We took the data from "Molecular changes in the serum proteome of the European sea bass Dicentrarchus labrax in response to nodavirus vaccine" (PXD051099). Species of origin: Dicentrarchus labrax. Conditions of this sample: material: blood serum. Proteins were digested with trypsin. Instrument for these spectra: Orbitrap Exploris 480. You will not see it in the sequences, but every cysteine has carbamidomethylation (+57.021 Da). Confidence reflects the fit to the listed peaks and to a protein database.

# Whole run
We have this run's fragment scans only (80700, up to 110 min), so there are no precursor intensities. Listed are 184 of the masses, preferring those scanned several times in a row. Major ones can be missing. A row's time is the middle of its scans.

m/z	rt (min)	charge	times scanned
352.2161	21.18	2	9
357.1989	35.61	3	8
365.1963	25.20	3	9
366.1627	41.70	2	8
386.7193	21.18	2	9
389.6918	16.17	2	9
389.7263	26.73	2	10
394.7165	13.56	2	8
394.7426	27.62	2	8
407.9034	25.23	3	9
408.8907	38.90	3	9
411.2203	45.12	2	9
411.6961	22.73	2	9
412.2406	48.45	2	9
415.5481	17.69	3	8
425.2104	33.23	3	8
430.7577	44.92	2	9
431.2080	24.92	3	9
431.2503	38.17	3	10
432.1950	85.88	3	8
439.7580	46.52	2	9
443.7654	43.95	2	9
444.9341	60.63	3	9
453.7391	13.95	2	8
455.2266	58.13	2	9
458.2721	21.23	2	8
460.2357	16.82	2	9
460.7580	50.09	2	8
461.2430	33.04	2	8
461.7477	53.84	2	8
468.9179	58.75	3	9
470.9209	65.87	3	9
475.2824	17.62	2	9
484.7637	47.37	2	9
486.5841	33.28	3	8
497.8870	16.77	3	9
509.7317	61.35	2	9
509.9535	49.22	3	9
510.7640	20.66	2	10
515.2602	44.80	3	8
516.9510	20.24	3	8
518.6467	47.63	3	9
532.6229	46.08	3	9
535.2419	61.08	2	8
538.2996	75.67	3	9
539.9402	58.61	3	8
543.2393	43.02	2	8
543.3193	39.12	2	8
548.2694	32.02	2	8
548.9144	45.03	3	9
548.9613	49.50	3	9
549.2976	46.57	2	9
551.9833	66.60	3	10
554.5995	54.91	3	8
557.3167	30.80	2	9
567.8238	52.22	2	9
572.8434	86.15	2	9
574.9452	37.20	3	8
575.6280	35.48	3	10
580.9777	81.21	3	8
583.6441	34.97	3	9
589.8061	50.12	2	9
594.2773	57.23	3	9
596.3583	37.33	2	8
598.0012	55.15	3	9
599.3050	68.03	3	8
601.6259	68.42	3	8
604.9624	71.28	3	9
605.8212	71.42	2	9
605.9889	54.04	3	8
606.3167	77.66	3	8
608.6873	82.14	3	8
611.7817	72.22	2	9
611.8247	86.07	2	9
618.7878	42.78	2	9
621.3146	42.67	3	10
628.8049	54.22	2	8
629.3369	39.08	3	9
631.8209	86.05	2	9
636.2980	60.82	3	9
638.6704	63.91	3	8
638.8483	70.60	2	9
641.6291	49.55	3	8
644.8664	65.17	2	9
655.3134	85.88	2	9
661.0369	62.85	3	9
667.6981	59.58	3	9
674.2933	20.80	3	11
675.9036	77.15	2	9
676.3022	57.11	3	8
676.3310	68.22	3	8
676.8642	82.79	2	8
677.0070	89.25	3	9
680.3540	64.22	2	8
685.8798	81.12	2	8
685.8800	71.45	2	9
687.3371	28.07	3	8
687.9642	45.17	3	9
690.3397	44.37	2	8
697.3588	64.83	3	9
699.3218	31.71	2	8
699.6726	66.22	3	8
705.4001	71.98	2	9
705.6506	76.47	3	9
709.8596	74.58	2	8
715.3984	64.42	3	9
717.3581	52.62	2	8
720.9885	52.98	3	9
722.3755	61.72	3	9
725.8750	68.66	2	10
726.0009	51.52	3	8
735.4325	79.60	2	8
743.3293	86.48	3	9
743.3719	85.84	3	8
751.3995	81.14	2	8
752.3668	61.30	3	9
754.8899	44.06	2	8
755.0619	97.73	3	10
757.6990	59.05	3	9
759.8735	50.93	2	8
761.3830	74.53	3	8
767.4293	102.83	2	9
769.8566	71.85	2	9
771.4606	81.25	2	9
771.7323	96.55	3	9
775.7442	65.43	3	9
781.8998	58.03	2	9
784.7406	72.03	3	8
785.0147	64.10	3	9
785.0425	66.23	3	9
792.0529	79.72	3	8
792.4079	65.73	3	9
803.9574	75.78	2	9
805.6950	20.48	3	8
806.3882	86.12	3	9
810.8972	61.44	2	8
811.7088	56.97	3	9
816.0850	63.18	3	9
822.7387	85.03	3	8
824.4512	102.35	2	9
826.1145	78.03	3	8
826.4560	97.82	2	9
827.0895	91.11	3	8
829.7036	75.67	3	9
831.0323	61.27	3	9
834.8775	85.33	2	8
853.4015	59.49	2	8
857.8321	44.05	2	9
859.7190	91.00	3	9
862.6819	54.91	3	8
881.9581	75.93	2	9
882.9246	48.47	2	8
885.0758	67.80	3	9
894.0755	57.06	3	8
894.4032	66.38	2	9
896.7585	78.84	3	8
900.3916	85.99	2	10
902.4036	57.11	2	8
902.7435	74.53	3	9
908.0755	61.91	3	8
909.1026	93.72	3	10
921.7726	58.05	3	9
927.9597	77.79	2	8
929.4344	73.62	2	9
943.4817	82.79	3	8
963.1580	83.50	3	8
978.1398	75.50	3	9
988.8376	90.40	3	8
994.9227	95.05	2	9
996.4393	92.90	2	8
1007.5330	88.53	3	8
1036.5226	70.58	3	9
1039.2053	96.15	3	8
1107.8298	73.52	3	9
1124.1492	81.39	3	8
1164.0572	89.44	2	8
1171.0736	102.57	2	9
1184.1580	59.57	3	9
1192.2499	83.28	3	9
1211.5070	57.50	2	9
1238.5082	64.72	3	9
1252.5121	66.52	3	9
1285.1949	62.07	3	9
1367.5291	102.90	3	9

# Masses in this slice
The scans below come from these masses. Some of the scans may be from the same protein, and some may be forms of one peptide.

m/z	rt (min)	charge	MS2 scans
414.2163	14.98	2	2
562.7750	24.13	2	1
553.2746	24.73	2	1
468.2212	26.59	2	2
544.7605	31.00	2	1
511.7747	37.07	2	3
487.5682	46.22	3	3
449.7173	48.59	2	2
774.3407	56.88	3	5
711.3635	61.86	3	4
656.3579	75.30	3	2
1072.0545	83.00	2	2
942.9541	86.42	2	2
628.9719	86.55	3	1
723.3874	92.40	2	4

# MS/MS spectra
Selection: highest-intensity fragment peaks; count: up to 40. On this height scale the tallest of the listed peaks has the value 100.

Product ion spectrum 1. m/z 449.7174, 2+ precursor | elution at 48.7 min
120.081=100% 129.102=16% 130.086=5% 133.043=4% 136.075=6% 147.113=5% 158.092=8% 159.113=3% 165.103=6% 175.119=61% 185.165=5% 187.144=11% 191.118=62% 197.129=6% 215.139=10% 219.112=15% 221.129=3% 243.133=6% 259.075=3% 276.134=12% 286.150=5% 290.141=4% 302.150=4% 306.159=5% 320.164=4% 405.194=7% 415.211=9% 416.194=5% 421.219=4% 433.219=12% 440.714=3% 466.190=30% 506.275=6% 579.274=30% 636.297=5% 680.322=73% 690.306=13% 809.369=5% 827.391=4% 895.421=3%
Peak assignments:
175.119 y1
306.159 y2
466.190 y3
579.274 y4
290.141 y4++
680.322 y5
827.391 y6
219.112 b2
320.164 b3
158.092 y1-NH3
405.194 y6-H2O++
302.150 b3-H2O
191.118 a2
440.714 p-H2O++
187.144 TL-CO internal
197.129 TL-H2O internal
215.139 TL internal
120.081 imm F
133.043 imm C(cam)
Candidates, best first:
1. AFTLCMR [confident]
Protein: Pentraxin family member (LOC127356681, A0A8C4I259)

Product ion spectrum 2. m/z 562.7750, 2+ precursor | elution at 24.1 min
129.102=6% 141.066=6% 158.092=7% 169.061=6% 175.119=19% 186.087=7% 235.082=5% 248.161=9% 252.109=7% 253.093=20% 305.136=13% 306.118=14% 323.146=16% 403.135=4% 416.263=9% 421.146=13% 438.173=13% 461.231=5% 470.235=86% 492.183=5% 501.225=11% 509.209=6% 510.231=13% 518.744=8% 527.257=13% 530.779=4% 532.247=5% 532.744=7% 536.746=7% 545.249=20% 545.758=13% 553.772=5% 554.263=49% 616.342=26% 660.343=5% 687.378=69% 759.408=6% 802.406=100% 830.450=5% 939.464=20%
Peak assignments:
175.119 y1
802.406 y6
939.464 y7
470.235 y7++
186.087 b2
323.146 b3
461.231 y7-H2O++
169.061 b2-NH3
305.136 b3-H2O
306.118 b3-NH3
158.092 a2
553.772 p-H2O++
554.263 p-NH3++
Candidates, best first:
1. GQHQQEEIR [fairly confident]
Protein: TNFAIP3-interacting protein 3 (DLA_XVIII03890, E6ZJ97)

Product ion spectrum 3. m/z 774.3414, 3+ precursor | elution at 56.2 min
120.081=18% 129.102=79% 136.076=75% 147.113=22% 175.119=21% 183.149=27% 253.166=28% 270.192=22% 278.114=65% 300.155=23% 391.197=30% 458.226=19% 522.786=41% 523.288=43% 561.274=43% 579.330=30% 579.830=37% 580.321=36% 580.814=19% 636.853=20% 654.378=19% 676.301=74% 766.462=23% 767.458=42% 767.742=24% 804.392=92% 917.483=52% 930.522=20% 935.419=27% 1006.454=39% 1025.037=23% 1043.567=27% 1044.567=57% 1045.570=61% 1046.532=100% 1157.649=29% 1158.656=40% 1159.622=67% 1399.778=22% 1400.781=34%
Peak assignments: none
Candidates, best first: unassigned

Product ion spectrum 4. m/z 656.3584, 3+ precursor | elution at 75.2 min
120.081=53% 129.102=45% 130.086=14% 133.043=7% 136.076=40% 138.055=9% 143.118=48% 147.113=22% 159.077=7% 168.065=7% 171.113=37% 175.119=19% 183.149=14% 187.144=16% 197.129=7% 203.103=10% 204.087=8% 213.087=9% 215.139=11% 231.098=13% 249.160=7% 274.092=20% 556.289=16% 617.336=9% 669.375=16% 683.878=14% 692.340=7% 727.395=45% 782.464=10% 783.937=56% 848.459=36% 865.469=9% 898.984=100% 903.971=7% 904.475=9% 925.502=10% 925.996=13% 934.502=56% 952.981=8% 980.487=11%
Peak assignments:
175.119 y1
556.289 y4
669.375 y5
782.464 y6
683.878 y11++
727.395 y12++
783.937 y13++
848.459 y14++
898.984 y15++
934.502 y16++
171.113 b2
925.502 y16-H2O++
925.996 y16-NH3++
143.118 a2
203.103 TE-CO internal
213.087 TE-H2O internal
231.098 TE internal
120.081 imm F
136.076 imm Y
Candidates, best first:
1. VATELSGEREIILFAYR [confident]
Protein: Pentraxin family member (LOC127356681, A0A8C4I259)

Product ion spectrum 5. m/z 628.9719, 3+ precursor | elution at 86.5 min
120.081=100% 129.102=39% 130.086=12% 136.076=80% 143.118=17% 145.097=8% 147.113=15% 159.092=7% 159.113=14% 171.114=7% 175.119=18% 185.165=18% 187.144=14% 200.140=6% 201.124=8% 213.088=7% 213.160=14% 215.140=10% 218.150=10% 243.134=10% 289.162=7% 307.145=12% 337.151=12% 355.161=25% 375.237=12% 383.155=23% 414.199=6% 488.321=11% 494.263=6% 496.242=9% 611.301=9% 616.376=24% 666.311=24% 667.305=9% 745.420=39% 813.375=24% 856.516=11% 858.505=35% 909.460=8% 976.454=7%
Peak assignments:
147.113 y1
218.150 y2
494.263 y4
666.311 y6
813.375 y7
976.454 y8
213.160 b2
909.460 b9
129.102 y1-H2O
130.086 y1-NH3
200.140 y2-H2O
201.124 y2-NH3
185.165 a2
143.118 LG-CO internal
171.114 LG internal
213.088 DP internal
414.199 LGQD internal
120.081 imm F
136.076 imm Y
Candidates, best first:
1. VILGQDPDAYFGDFEAK [fairly confident]
Protein: Pentraxin family member (LOC127356681, A0A8C4I259)

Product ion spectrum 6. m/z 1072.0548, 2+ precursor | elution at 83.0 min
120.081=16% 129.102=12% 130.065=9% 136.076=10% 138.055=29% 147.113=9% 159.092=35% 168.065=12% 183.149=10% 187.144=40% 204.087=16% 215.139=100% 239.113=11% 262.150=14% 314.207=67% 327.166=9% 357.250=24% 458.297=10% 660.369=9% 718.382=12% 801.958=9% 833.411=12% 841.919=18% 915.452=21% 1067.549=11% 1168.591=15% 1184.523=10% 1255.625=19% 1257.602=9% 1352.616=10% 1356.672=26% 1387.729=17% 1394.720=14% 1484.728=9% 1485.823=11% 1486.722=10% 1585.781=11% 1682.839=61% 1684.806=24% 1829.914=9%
Peak assignments:
147.113 y1
357.250 y3
458.297 y4
718.382 y6
1067.549 y9
1168.591 y10
1255.625 y11
1356.672 y12
1484.728 y13
1585.781 y14
1682.839 y15
841.919 y15++
1829.914 y16
915.452 y16++
215.139 b2
314.207 b3
129.102 y1-H2O
833.411 y15-NH3++
187.144 a2
327.166 PTQ internal
120.081 imm F
136.076 imm Y
Candidates, best first:
1. TLVFPTQTSTSYVEMTPLK [confident]
Protein: Pentraxin family member (LOC127356681, A0A8C4I259)

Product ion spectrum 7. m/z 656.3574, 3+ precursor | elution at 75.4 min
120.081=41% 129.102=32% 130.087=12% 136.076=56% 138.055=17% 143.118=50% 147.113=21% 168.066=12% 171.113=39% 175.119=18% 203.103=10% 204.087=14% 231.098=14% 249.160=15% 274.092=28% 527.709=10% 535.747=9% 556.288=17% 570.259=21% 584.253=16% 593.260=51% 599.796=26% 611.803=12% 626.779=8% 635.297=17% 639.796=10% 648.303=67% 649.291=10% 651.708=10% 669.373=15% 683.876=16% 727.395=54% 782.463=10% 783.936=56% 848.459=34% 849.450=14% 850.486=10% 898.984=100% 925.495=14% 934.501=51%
The same precursor as scan 4 and at about the same time. The peaks in common include scan 4's y5, y6, y11++, y12++, y13++, y14++, y15++ and y16++.
Peak assignments:
175.119 y1
556.288 y4
669.373 y5
782.463 y6
683.876 y11++
727.395 y12++
783.936 y13++
848.459 y14++
898.984 y15++
934.501 y16++
171.113 b2
925.495 y16-H2O++
143.118 a2
203.103 TE-CO internal
231.098 TE internal
120.081 imm F
136.076 imm Y
Candidates, best first:
1. VATELSGEREIILFAYR [confident]
Protein: Pentraxin family member (LOC127356681, A0A8C4I259)

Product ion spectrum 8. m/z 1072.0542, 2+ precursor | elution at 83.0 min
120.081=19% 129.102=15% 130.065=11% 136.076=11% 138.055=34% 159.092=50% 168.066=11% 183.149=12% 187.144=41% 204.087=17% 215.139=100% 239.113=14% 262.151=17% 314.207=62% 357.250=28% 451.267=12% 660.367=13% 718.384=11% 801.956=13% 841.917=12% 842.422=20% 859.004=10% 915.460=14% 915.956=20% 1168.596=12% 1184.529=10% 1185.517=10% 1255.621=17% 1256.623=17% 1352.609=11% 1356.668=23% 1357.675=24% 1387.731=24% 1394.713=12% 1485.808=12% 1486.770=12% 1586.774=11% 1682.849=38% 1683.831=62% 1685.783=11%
The same precursor as scan 6 and at about the same time. The peaks in common include scan 6's y3, y6, y10, y11, y12, y15, y15++ and y16++.
Peak assignments:
357.250 y3
718.384 y6
1168.596 y10
1255.621 y11
1356.668 y12
1682.849 y15
841.917 y15++
915.460 y16++
215.139 b2
314.207 b3
1685.783 b15
129.102 y1-H2O
187.144 a2
120.081 imm F
136.076 imm Y
842.422 y15++ M+1
915.956 y16++ M+1
1256.623 y11 M+1
1357.675 y12 M+1
Candidates, best first:
1. TLVFPTQTSTSYVEMTPLK [confident]
Protein: Pentraxin family member (LOC127356681, A0A8C4I259)

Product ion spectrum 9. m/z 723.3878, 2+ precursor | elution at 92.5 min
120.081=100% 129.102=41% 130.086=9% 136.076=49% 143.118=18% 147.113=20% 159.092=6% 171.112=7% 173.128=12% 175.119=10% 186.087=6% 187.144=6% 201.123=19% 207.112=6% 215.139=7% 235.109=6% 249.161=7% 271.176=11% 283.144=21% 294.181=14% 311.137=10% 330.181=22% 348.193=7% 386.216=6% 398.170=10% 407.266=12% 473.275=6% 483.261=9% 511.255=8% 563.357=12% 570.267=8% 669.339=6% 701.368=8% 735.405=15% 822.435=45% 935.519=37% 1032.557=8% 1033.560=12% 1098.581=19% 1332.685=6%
Peak assignments:
147.113 y1
294.181 y2
407.266 y3
563.357 y5
735.405 y7
822.435 y8
935.519 y9
1098.581 y10
1332.685 y12
201.123 b2
348.193 b3
511.255 b4
129.102 y1-H2O
130.086 y1-NH3
330.181 b3-H2O
173.128 a2
483.261 a4
207.112 SF-CO internal
235.109 SF internal
283.144 FY-CO internal
311.137 FY internal
398.170 SFY internal
120.081 imm F
136.076 imm Y
Candidates, best first:
1. LSFYLSGDGVLFK [confident]
Protein: Pentraxin family member (LOC127356681, A0A8C4I259)

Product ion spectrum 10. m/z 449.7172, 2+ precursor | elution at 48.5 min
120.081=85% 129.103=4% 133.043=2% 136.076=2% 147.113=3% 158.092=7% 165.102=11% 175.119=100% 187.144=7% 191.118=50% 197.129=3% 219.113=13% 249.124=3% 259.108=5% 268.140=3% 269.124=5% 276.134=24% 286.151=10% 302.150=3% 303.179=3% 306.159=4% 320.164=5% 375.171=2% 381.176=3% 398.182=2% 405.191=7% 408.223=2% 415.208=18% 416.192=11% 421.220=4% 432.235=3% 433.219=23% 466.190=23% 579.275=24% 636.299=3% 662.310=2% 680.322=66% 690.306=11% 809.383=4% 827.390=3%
The same precursor as scan 1 and at about the same time. Recurring here: scan 1's b2, b3, y1, y2, y3, y4, y5 and y6.
Peak assignments:
175.119 y1
306.159 y2
466.190 y3
579.275 y4
680.322 y5
827.390 y6
219.113 b2
320.164 b3
158.092 y1-NH3
662.310 y5-H2O
809.383 y6-H2O
405.191 y6-H2O++
302.150 b3-H2O
191.118 a2
249.124 FT internal
375.171 TLC internal
120.081 imm F
133.043 imm C(cam)
Candidates, best first:
1. AFTLCMR [confident]
Protein: Pentraxin family member (LOC127356681, A0A8C4I259)

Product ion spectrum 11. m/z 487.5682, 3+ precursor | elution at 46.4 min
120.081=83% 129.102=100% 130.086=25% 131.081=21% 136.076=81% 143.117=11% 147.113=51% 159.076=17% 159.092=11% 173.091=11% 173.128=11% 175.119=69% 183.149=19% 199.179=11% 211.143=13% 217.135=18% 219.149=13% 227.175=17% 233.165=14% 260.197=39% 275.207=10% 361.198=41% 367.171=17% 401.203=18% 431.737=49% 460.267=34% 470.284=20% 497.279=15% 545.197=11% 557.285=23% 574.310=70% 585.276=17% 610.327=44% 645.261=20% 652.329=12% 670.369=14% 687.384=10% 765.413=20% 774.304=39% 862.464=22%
Peak assignments:
175.119 y1
361.198 y2
460.267 y3
574.310 y4
367.171 b3
645.261 b5
774.304 b6
557.285 y4-NH3
670.369 y5-NH3
545.197 HYDE internal
136.076 imm Y
159.092 imm W
Candidates, best first:
1. TQHYDELNVWR [confident]
Protein: Pentraxin family member (LOC127356681, A0A8C4I259)

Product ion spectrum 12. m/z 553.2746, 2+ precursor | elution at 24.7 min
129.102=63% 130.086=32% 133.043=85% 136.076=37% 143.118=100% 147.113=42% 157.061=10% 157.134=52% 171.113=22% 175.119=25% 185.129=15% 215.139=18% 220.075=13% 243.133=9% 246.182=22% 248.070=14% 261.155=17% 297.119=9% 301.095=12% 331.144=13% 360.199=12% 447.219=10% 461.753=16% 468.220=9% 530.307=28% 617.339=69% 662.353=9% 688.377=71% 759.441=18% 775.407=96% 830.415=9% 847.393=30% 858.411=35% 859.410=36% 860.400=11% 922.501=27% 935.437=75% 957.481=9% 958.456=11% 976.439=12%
Peak assignments:
175.119 y1
360.199 y3
530.307 y5
617.339 y6
688.377 y7
775.407 y8
935.437 y9
468.220 y9++
171.113 b2
331.144 b3
860.400 b9
143.118 a2
220.075 CS-CO internal
248.070 CS internal
133.043 imm C(cam)
Candidates, best first:
1. GICSASGLNAR [confident]
Protein: Cystatin fetuin-A-type domain-containing protein (A0A8C4HJ01)

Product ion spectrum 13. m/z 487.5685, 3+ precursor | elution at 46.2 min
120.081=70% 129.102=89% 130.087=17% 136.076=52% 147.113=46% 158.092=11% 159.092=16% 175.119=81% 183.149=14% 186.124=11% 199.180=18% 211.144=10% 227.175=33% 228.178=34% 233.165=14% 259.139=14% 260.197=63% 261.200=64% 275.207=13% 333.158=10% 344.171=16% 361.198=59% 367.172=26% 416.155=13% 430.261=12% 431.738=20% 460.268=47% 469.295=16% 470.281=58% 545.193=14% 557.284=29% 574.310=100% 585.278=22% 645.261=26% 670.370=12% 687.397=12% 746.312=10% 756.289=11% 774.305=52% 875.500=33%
Same precursor as scan 11 and at about the same time. The peaks in common include scan 11's b3, b5, b6, y1, y2, y3 and y4.
Peak assignments:
175.119 y1
361.198 y2
460.268 y3
574.310 y4
687.397 y5
367.172 b3
645.261 b5
774.305 b6
158.092 y1-NH3
344.171 y2-NH3
557.284 y4-NH3
670.370 y5-NH3
756.289 b6-H2O
746.312 a6
416.155 HYD internal
136.076 imm Y
159.092 imm W
Candidates, best first:
1. TQHYDELNVWR [confident]
Protein: Pentraxin family member (LOC127356681, A0A8C4I259)

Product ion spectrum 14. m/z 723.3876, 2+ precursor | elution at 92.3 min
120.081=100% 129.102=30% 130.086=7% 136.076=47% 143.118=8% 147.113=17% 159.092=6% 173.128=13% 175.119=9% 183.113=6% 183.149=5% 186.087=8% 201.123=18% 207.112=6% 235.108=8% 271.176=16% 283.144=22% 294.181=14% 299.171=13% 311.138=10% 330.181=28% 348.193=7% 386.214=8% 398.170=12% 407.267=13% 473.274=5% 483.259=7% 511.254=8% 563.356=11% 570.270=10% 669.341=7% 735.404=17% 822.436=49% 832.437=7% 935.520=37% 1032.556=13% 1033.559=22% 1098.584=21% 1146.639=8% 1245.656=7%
Same precursor as scan 9 and at about the same time. The peaks in common include that scan's y1, y2, y3, y5, y7, y8, y9 and y10.
Peak assignments:
147.113 y1
294.181 y2
407.267 y3
563.356 y5
735.404 y7
822.436 y8
935.520 y9
1098.584 y10
1245.656 y11
201.123 b2
348.193 b3
511.254 b4
129.102 y1-H2O
130.086 y1-NH3
183.113 b2-H2O
330.181 b3-H2O
173.128 a2
483.259 a4
207.112 SF-CO internal
235.108 SF internal
283.144 FY-CO internal
311.138 FY internal
398.170 SFY internal
120.081 imm F
136.076 imm Y
Candidates, best first:
1. LSFYLSGDGVLFK [confident]
Protein: Pentraxin family member (LOC127356681, A0A8C4I259)

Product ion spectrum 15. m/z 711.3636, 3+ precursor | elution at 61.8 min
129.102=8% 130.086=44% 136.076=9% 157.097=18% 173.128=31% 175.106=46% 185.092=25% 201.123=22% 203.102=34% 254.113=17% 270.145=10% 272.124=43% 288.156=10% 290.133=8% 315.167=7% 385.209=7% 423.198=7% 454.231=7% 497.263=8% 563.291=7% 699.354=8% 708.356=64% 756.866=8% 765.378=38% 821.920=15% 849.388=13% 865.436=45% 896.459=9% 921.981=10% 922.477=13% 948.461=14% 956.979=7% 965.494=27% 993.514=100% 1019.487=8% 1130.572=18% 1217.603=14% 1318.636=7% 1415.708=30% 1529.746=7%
Peak assignments:
563.291 y4
896.459 y7
993.514 y8
497.263 y8++
1130.572 y9
1217.603 y10
1415.708 y12
708.356 y12++
1529.746 y13
765.378 y13++
821.920 y14++
865.436 y15++
921.981 y16++
965.494 y17++
203.102 b2
290.133 b3
756.866 y13-NH3++
956.979 y17-NH3++
185.092 b2-H2O
272.124 b3-H2O
385.209 b4-H2O
175.106 a2
173.128 SL-CO internal
201.123 SL internal
270.145 SLS-H2O internal
288.156 SLS internal
315.167 SIN internal
423.198 PTSH internal
136.076 imm Y
922.477 y16++ M+1
Candidates, best first:
1. TTSLSINPTSHPGYLTTWR [leaning]

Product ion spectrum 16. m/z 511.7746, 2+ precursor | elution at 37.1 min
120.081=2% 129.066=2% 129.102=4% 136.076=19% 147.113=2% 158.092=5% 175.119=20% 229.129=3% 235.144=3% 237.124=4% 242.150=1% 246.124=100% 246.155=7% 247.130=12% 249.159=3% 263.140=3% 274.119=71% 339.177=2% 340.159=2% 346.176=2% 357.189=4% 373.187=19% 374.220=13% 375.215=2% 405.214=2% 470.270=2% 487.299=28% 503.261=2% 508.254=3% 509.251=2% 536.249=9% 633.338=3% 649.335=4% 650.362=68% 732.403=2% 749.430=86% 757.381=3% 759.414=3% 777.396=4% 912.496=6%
Peak assignments: none
Candidates, best first: unknown

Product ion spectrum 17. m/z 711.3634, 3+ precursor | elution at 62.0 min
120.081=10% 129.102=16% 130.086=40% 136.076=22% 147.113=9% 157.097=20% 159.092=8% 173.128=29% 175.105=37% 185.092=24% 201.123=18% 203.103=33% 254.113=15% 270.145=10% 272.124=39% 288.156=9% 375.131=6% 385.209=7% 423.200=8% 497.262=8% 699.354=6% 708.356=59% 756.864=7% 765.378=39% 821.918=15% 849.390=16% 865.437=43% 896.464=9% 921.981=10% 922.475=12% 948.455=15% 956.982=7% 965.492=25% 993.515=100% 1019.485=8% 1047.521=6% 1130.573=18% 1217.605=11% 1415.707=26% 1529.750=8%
Peak assignments:
896.464 y7
993.515 y8
497.262 y8++
1130.573 y9
1217.605 y10
1415.707 y12
708.356 y12++
1529.750 y13
765.378 y13++
821.918 y14++
865.437 y15++
921.981 y16++
965.492 y17++
203.103 b2
756.864 y13-NH3++
956.982 y17-NH3++
185.092 b2-H2O
272.124 b3-H2O
385.209 b4-H2O
175.105 a2
173.128 SL-CO internal
201.123 SL internal
270.145 SLS-H2O internal
288.156 SLS internal
423.200 PTSH internal
136.076 imm Y
159.092 imm W
922.475 y16++ M+1
Candidates, best first:
1. TTSLSINPTSHPGYLTTWR [leaning]

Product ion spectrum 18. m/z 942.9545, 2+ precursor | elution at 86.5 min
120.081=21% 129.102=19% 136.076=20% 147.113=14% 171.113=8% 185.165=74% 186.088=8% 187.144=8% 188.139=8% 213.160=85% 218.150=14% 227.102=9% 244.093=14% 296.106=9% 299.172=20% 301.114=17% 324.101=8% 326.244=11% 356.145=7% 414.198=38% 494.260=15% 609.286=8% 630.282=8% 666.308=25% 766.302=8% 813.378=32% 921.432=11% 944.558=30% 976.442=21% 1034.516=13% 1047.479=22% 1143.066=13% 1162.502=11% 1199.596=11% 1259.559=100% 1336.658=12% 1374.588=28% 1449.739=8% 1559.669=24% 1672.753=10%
Same neutral mass as scan 5, at another charge and at about the same time. Shared peaks include scan 5's b2, y1, y2, y4, y6, y7 and y8.
Peak assignments:
147.113 y1
218.150 y2
494.260 y4
609.286 y5
666.308 y6
813.378 y7
976.442 y8
1047.479 y9
1162.502 y10
1259.559 y11
630.282 y11++
1374.588 y12
1559.669 y14
1672.753 y15
213.160 b2
326.244 b3
129.102 y1-H2O
185.165 a2
171.113 LG internal
186.088 GQ internal
244.093 QD internal
299.172 LGQ internal
301.114 GQD internal
414.198 LGQD internal
120.081 imm F
136.076 imm Y
Candidates, best first:
1. VILGQDPDAYFGDFEAK [confident]
Protein: Pentraxin family member (LOC127356681, A0A8C4I259)

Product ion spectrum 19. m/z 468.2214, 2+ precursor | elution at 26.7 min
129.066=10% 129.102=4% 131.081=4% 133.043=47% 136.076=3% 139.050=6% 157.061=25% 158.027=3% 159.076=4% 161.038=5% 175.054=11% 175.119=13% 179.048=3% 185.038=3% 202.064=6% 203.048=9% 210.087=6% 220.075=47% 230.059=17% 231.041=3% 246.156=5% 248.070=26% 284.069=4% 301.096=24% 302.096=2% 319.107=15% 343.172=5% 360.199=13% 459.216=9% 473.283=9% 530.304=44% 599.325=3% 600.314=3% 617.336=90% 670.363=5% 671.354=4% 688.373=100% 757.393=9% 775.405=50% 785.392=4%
Relative to scan 12, this peptide measures about 170.11 Da lighter. Recurring here: that scan's y1, y3, y5, y6, y7 and y8.
Peak assignments:
175.119 y1
246.156 y2
360.199 y3
473.283 y4
530.304 y5
617.336 y6
688.373 y7
775.405 y8
248.070 b2
319.107 b3
343.172 y3-NH3
599.325 y6-H2O
600.314 y6-NH3
670.363 y7-H2O
757.393 y8-H2O
230.059 b2-H2O
301.096 b3-H2O
133.043 a1
220.075 a2
459.216 p-H2O++
131.081 SA-CO internal
159.076 SA internal
Candidates, best first:
1. CSASGLNAR [confident]
Protein: Cystatin fetuin-A-type domain-containing protein (A0A8C4HJ01)

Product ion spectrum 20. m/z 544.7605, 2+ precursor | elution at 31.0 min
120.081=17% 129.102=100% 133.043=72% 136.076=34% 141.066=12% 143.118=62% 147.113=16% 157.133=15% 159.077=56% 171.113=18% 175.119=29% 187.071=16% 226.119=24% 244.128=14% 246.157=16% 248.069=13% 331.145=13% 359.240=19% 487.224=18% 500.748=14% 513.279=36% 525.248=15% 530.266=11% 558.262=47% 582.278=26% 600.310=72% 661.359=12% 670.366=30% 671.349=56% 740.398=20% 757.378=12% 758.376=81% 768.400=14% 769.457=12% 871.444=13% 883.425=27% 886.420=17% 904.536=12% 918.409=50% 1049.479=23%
Compared with scan 12, this peptide measures about 17.03 Da lighter. The peaks in common include that scan's b2, b3 and y1. Moved by the same mass: scan 12's y5 to 513.279, y6 to 600.310, y7 to 671.349, y8 to 758.376, y9 to 918.409.
Peak assignments:
175.119 y1
246.157 y2
513.279 y5
600.310 y6
671.349 y7
758.376 y8
918.409 y9
171.113 b2
331.145 b3
143.118 a2
133.043 imm C(cam)
Candidates, best first:
1. GICSASGLN[-17.0265]AR [leaning]
Protein: Cystatin fetuin-A-type domain-containing protein (A0A8C4HJ01), if the peptide is right

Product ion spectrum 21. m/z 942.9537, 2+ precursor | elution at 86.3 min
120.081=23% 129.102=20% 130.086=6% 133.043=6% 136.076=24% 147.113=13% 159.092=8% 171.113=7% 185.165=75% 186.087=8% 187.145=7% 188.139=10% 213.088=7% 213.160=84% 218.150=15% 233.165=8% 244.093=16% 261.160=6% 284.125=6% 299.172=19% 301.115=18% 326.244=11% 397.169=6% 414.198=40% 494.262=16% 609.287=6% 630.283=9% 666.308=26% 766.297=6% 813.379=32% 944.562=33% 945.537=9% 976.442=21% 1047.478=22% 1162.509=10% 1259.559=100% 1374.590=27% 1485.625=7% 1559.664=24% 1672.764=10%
Same neutral mass as scan 5, at another charge and at about the same time. The peaks in common include that scan's b2, y1, y2, y4, y6, y7 and y8.
Peak assignments:
147.113 y1
218.150 y2
494.262 y4
609.287 y5
666.308 y6
813.379 y7
976.442 y8
1047.478 y9
1162.509 y10
1259.559 y11
630.283 y11++
1374.590 y12
1559.664 y14
1672.764 y15
213.160 b2
326.244 b3
129.102 y1-H2O
130.086 y1-NH3
1485.625 y13-NH3
185.165 a2
171.113 LG internal
186.087 GQ internal
213.088 DP internal
244.093 QD internal
284.125 PDA internal
299.172 LGQ internal
301.115 GQD internal
414.198 LGQD internal
120.081 imm F
136.076 imm Y
Candidates, best first:
1. VILGQDPDAYFGDFEAK [confident]
Protein: Pentraxin family member (LOC127356681, A0A8C4I259)

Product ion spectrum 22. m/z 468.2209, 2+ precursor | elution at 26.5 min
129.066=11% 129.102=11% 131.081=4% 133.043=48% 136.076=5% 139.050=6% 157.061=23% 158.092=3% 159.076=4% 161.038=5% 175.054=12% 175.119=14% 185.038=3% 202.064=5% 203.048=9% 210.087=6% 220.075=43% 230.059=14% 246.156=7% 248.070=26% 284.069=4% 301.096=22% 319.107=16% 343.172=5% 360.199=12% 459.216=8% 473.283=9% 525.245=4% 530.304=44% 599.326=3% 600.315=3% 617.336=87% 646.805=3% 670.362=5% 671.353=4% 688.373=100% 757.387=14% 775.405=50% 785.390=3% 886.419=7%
The same precursor as scan 19 and at about the same time. Shared peaks include scan 19's y1, y2, y3, y4, y5, y6, y7 and y8.
Peak assignments:
175.119 y1
246.156 y2
360.199 y3
473.283 y4
530.304 y5
617.336 y6
688.373 y7
775.405 y8
248.070 b2
319.107 b3
158.092 y1-NH3
343.172 y3-NH3
599.326 y6-H2O
600.315 y6-NH3
670.362 y7-H2O
671.353 y7-NH3
230.059 b2-H2O
301.096 b3-H2O
133.043 a1
220.075 a2
459.216 p-H2O++
131.081 SA-CO internal
159.076 SA internal
Candidates, best first:
1. CSASGLNAR [confident]
Protein: Cystatin fetuin-A-type domain-containing protein (A0A8C4HJ01)

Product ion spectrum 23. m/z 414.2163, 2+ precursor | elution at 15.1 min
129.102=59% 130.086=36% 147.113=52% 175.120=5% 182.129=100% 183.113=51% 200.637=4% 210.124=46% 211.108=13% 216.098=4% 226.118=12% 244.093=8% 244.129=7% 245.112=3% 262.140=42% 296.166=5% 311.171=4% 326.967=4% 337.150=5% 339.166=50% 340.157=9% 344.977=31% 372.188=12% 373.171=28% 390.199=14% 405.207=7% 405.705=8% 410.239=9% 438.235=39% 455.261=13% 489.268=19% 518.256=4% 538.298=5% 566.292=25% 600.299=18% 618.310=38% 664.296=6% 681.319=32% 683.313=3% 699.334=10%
Peak assignments:
147.113 y1
455.261 y4
699.334 y6
244.129 b2
373.171 b3
681.319 b6
129.102 y1-H2O
130.086 y1-NH3
438.235 y4-NH3
566.292 y5-H2O
226.118 b2-H2O
664.296 b6-NH3
405.207 p-H2O++
405.705 p-NH3++
Candidates, best first:
1. KDEPPNK [fairly confident]
Protein: Pleckstrin homology domain containing, family G (with RhoGef domain) member 2 (A0A8C4GWH1)

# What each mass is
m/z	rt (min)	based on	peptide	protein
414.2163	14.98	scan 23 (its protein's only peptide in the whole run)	KDEPPNK	Pleckstrin homology domain containing, family G (with RhoGef domain) member 2 (A0A8C4GWH1) (rests on one peptide)
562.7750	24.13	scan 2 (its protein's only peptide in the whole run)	GQHQQEEIR	TNFAIP3-interacting protein 3 (E6ZJ97) (rests on one peptide)
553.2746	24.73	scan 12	GICSASGLNAR	Cystatin fetuin-A-type domain-containing protein (A0A8C4HJ01)
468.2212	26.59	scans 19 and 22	CSASGLNAR	Cystatin fetuin-A-type domain-containing protein (A0A8C4HJ01)
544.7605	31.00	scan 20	GICSASGLN[-17.0265]AR (uncertain)	Cystatin fetuin-A-type domain-containing protein (A0A8C4HJ01), if the peptide is right
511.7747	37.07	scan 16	unlabelled	-
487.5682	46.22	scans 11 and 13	TQHYDELNVWR	Pentraxin family member (A0A8C4I259)
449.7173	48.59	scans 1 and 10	AFTLCMR	Pentraxin family member (A0A8C4I259)
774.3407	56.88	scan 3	unlabelled	-
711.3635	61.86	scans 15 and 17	TTSLSINPTSHPGYLTTWR (uncertain)	-
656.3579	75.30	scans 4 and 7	VATELSGEREIILFAYR	Pentraxin family member (A0A8C4I259)
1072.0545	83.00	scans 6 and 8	TLVFPTQTSTSYVEMTPLK	Pentraxin family member (A0A8C4I259)
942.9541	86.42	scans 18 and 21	VILGQDPDAYFGDFEAK	Pentraxin family member (A0A8C4I259)
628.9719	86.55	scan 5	VILGQDPDAYFGDFEAK	Pentraxin family member (A0A8C4I259)
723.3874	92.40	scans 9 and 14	LSFYLSGDGVLFK	Pentraxin family member (A0A8C4I259)

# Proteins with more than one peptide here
- Scans 1, 4, 5, 6, 7, 8, 9, 10, 11, 13, 14, 18 and 21: 6 peptides of Pentraxin family member (LOC127356681, A0A8C4I259). These scans cover residues 20-38, 44-78, 84-96 and 144-160 of its 227 residues.
- Scans 12, 19 and 22: 2 peptides of Cystatin fetuin-A-type domain-containing protein (A0A8C4HJ01). These scans cover residues 217-227 of its 337 residues. Scan 20 may belong here too.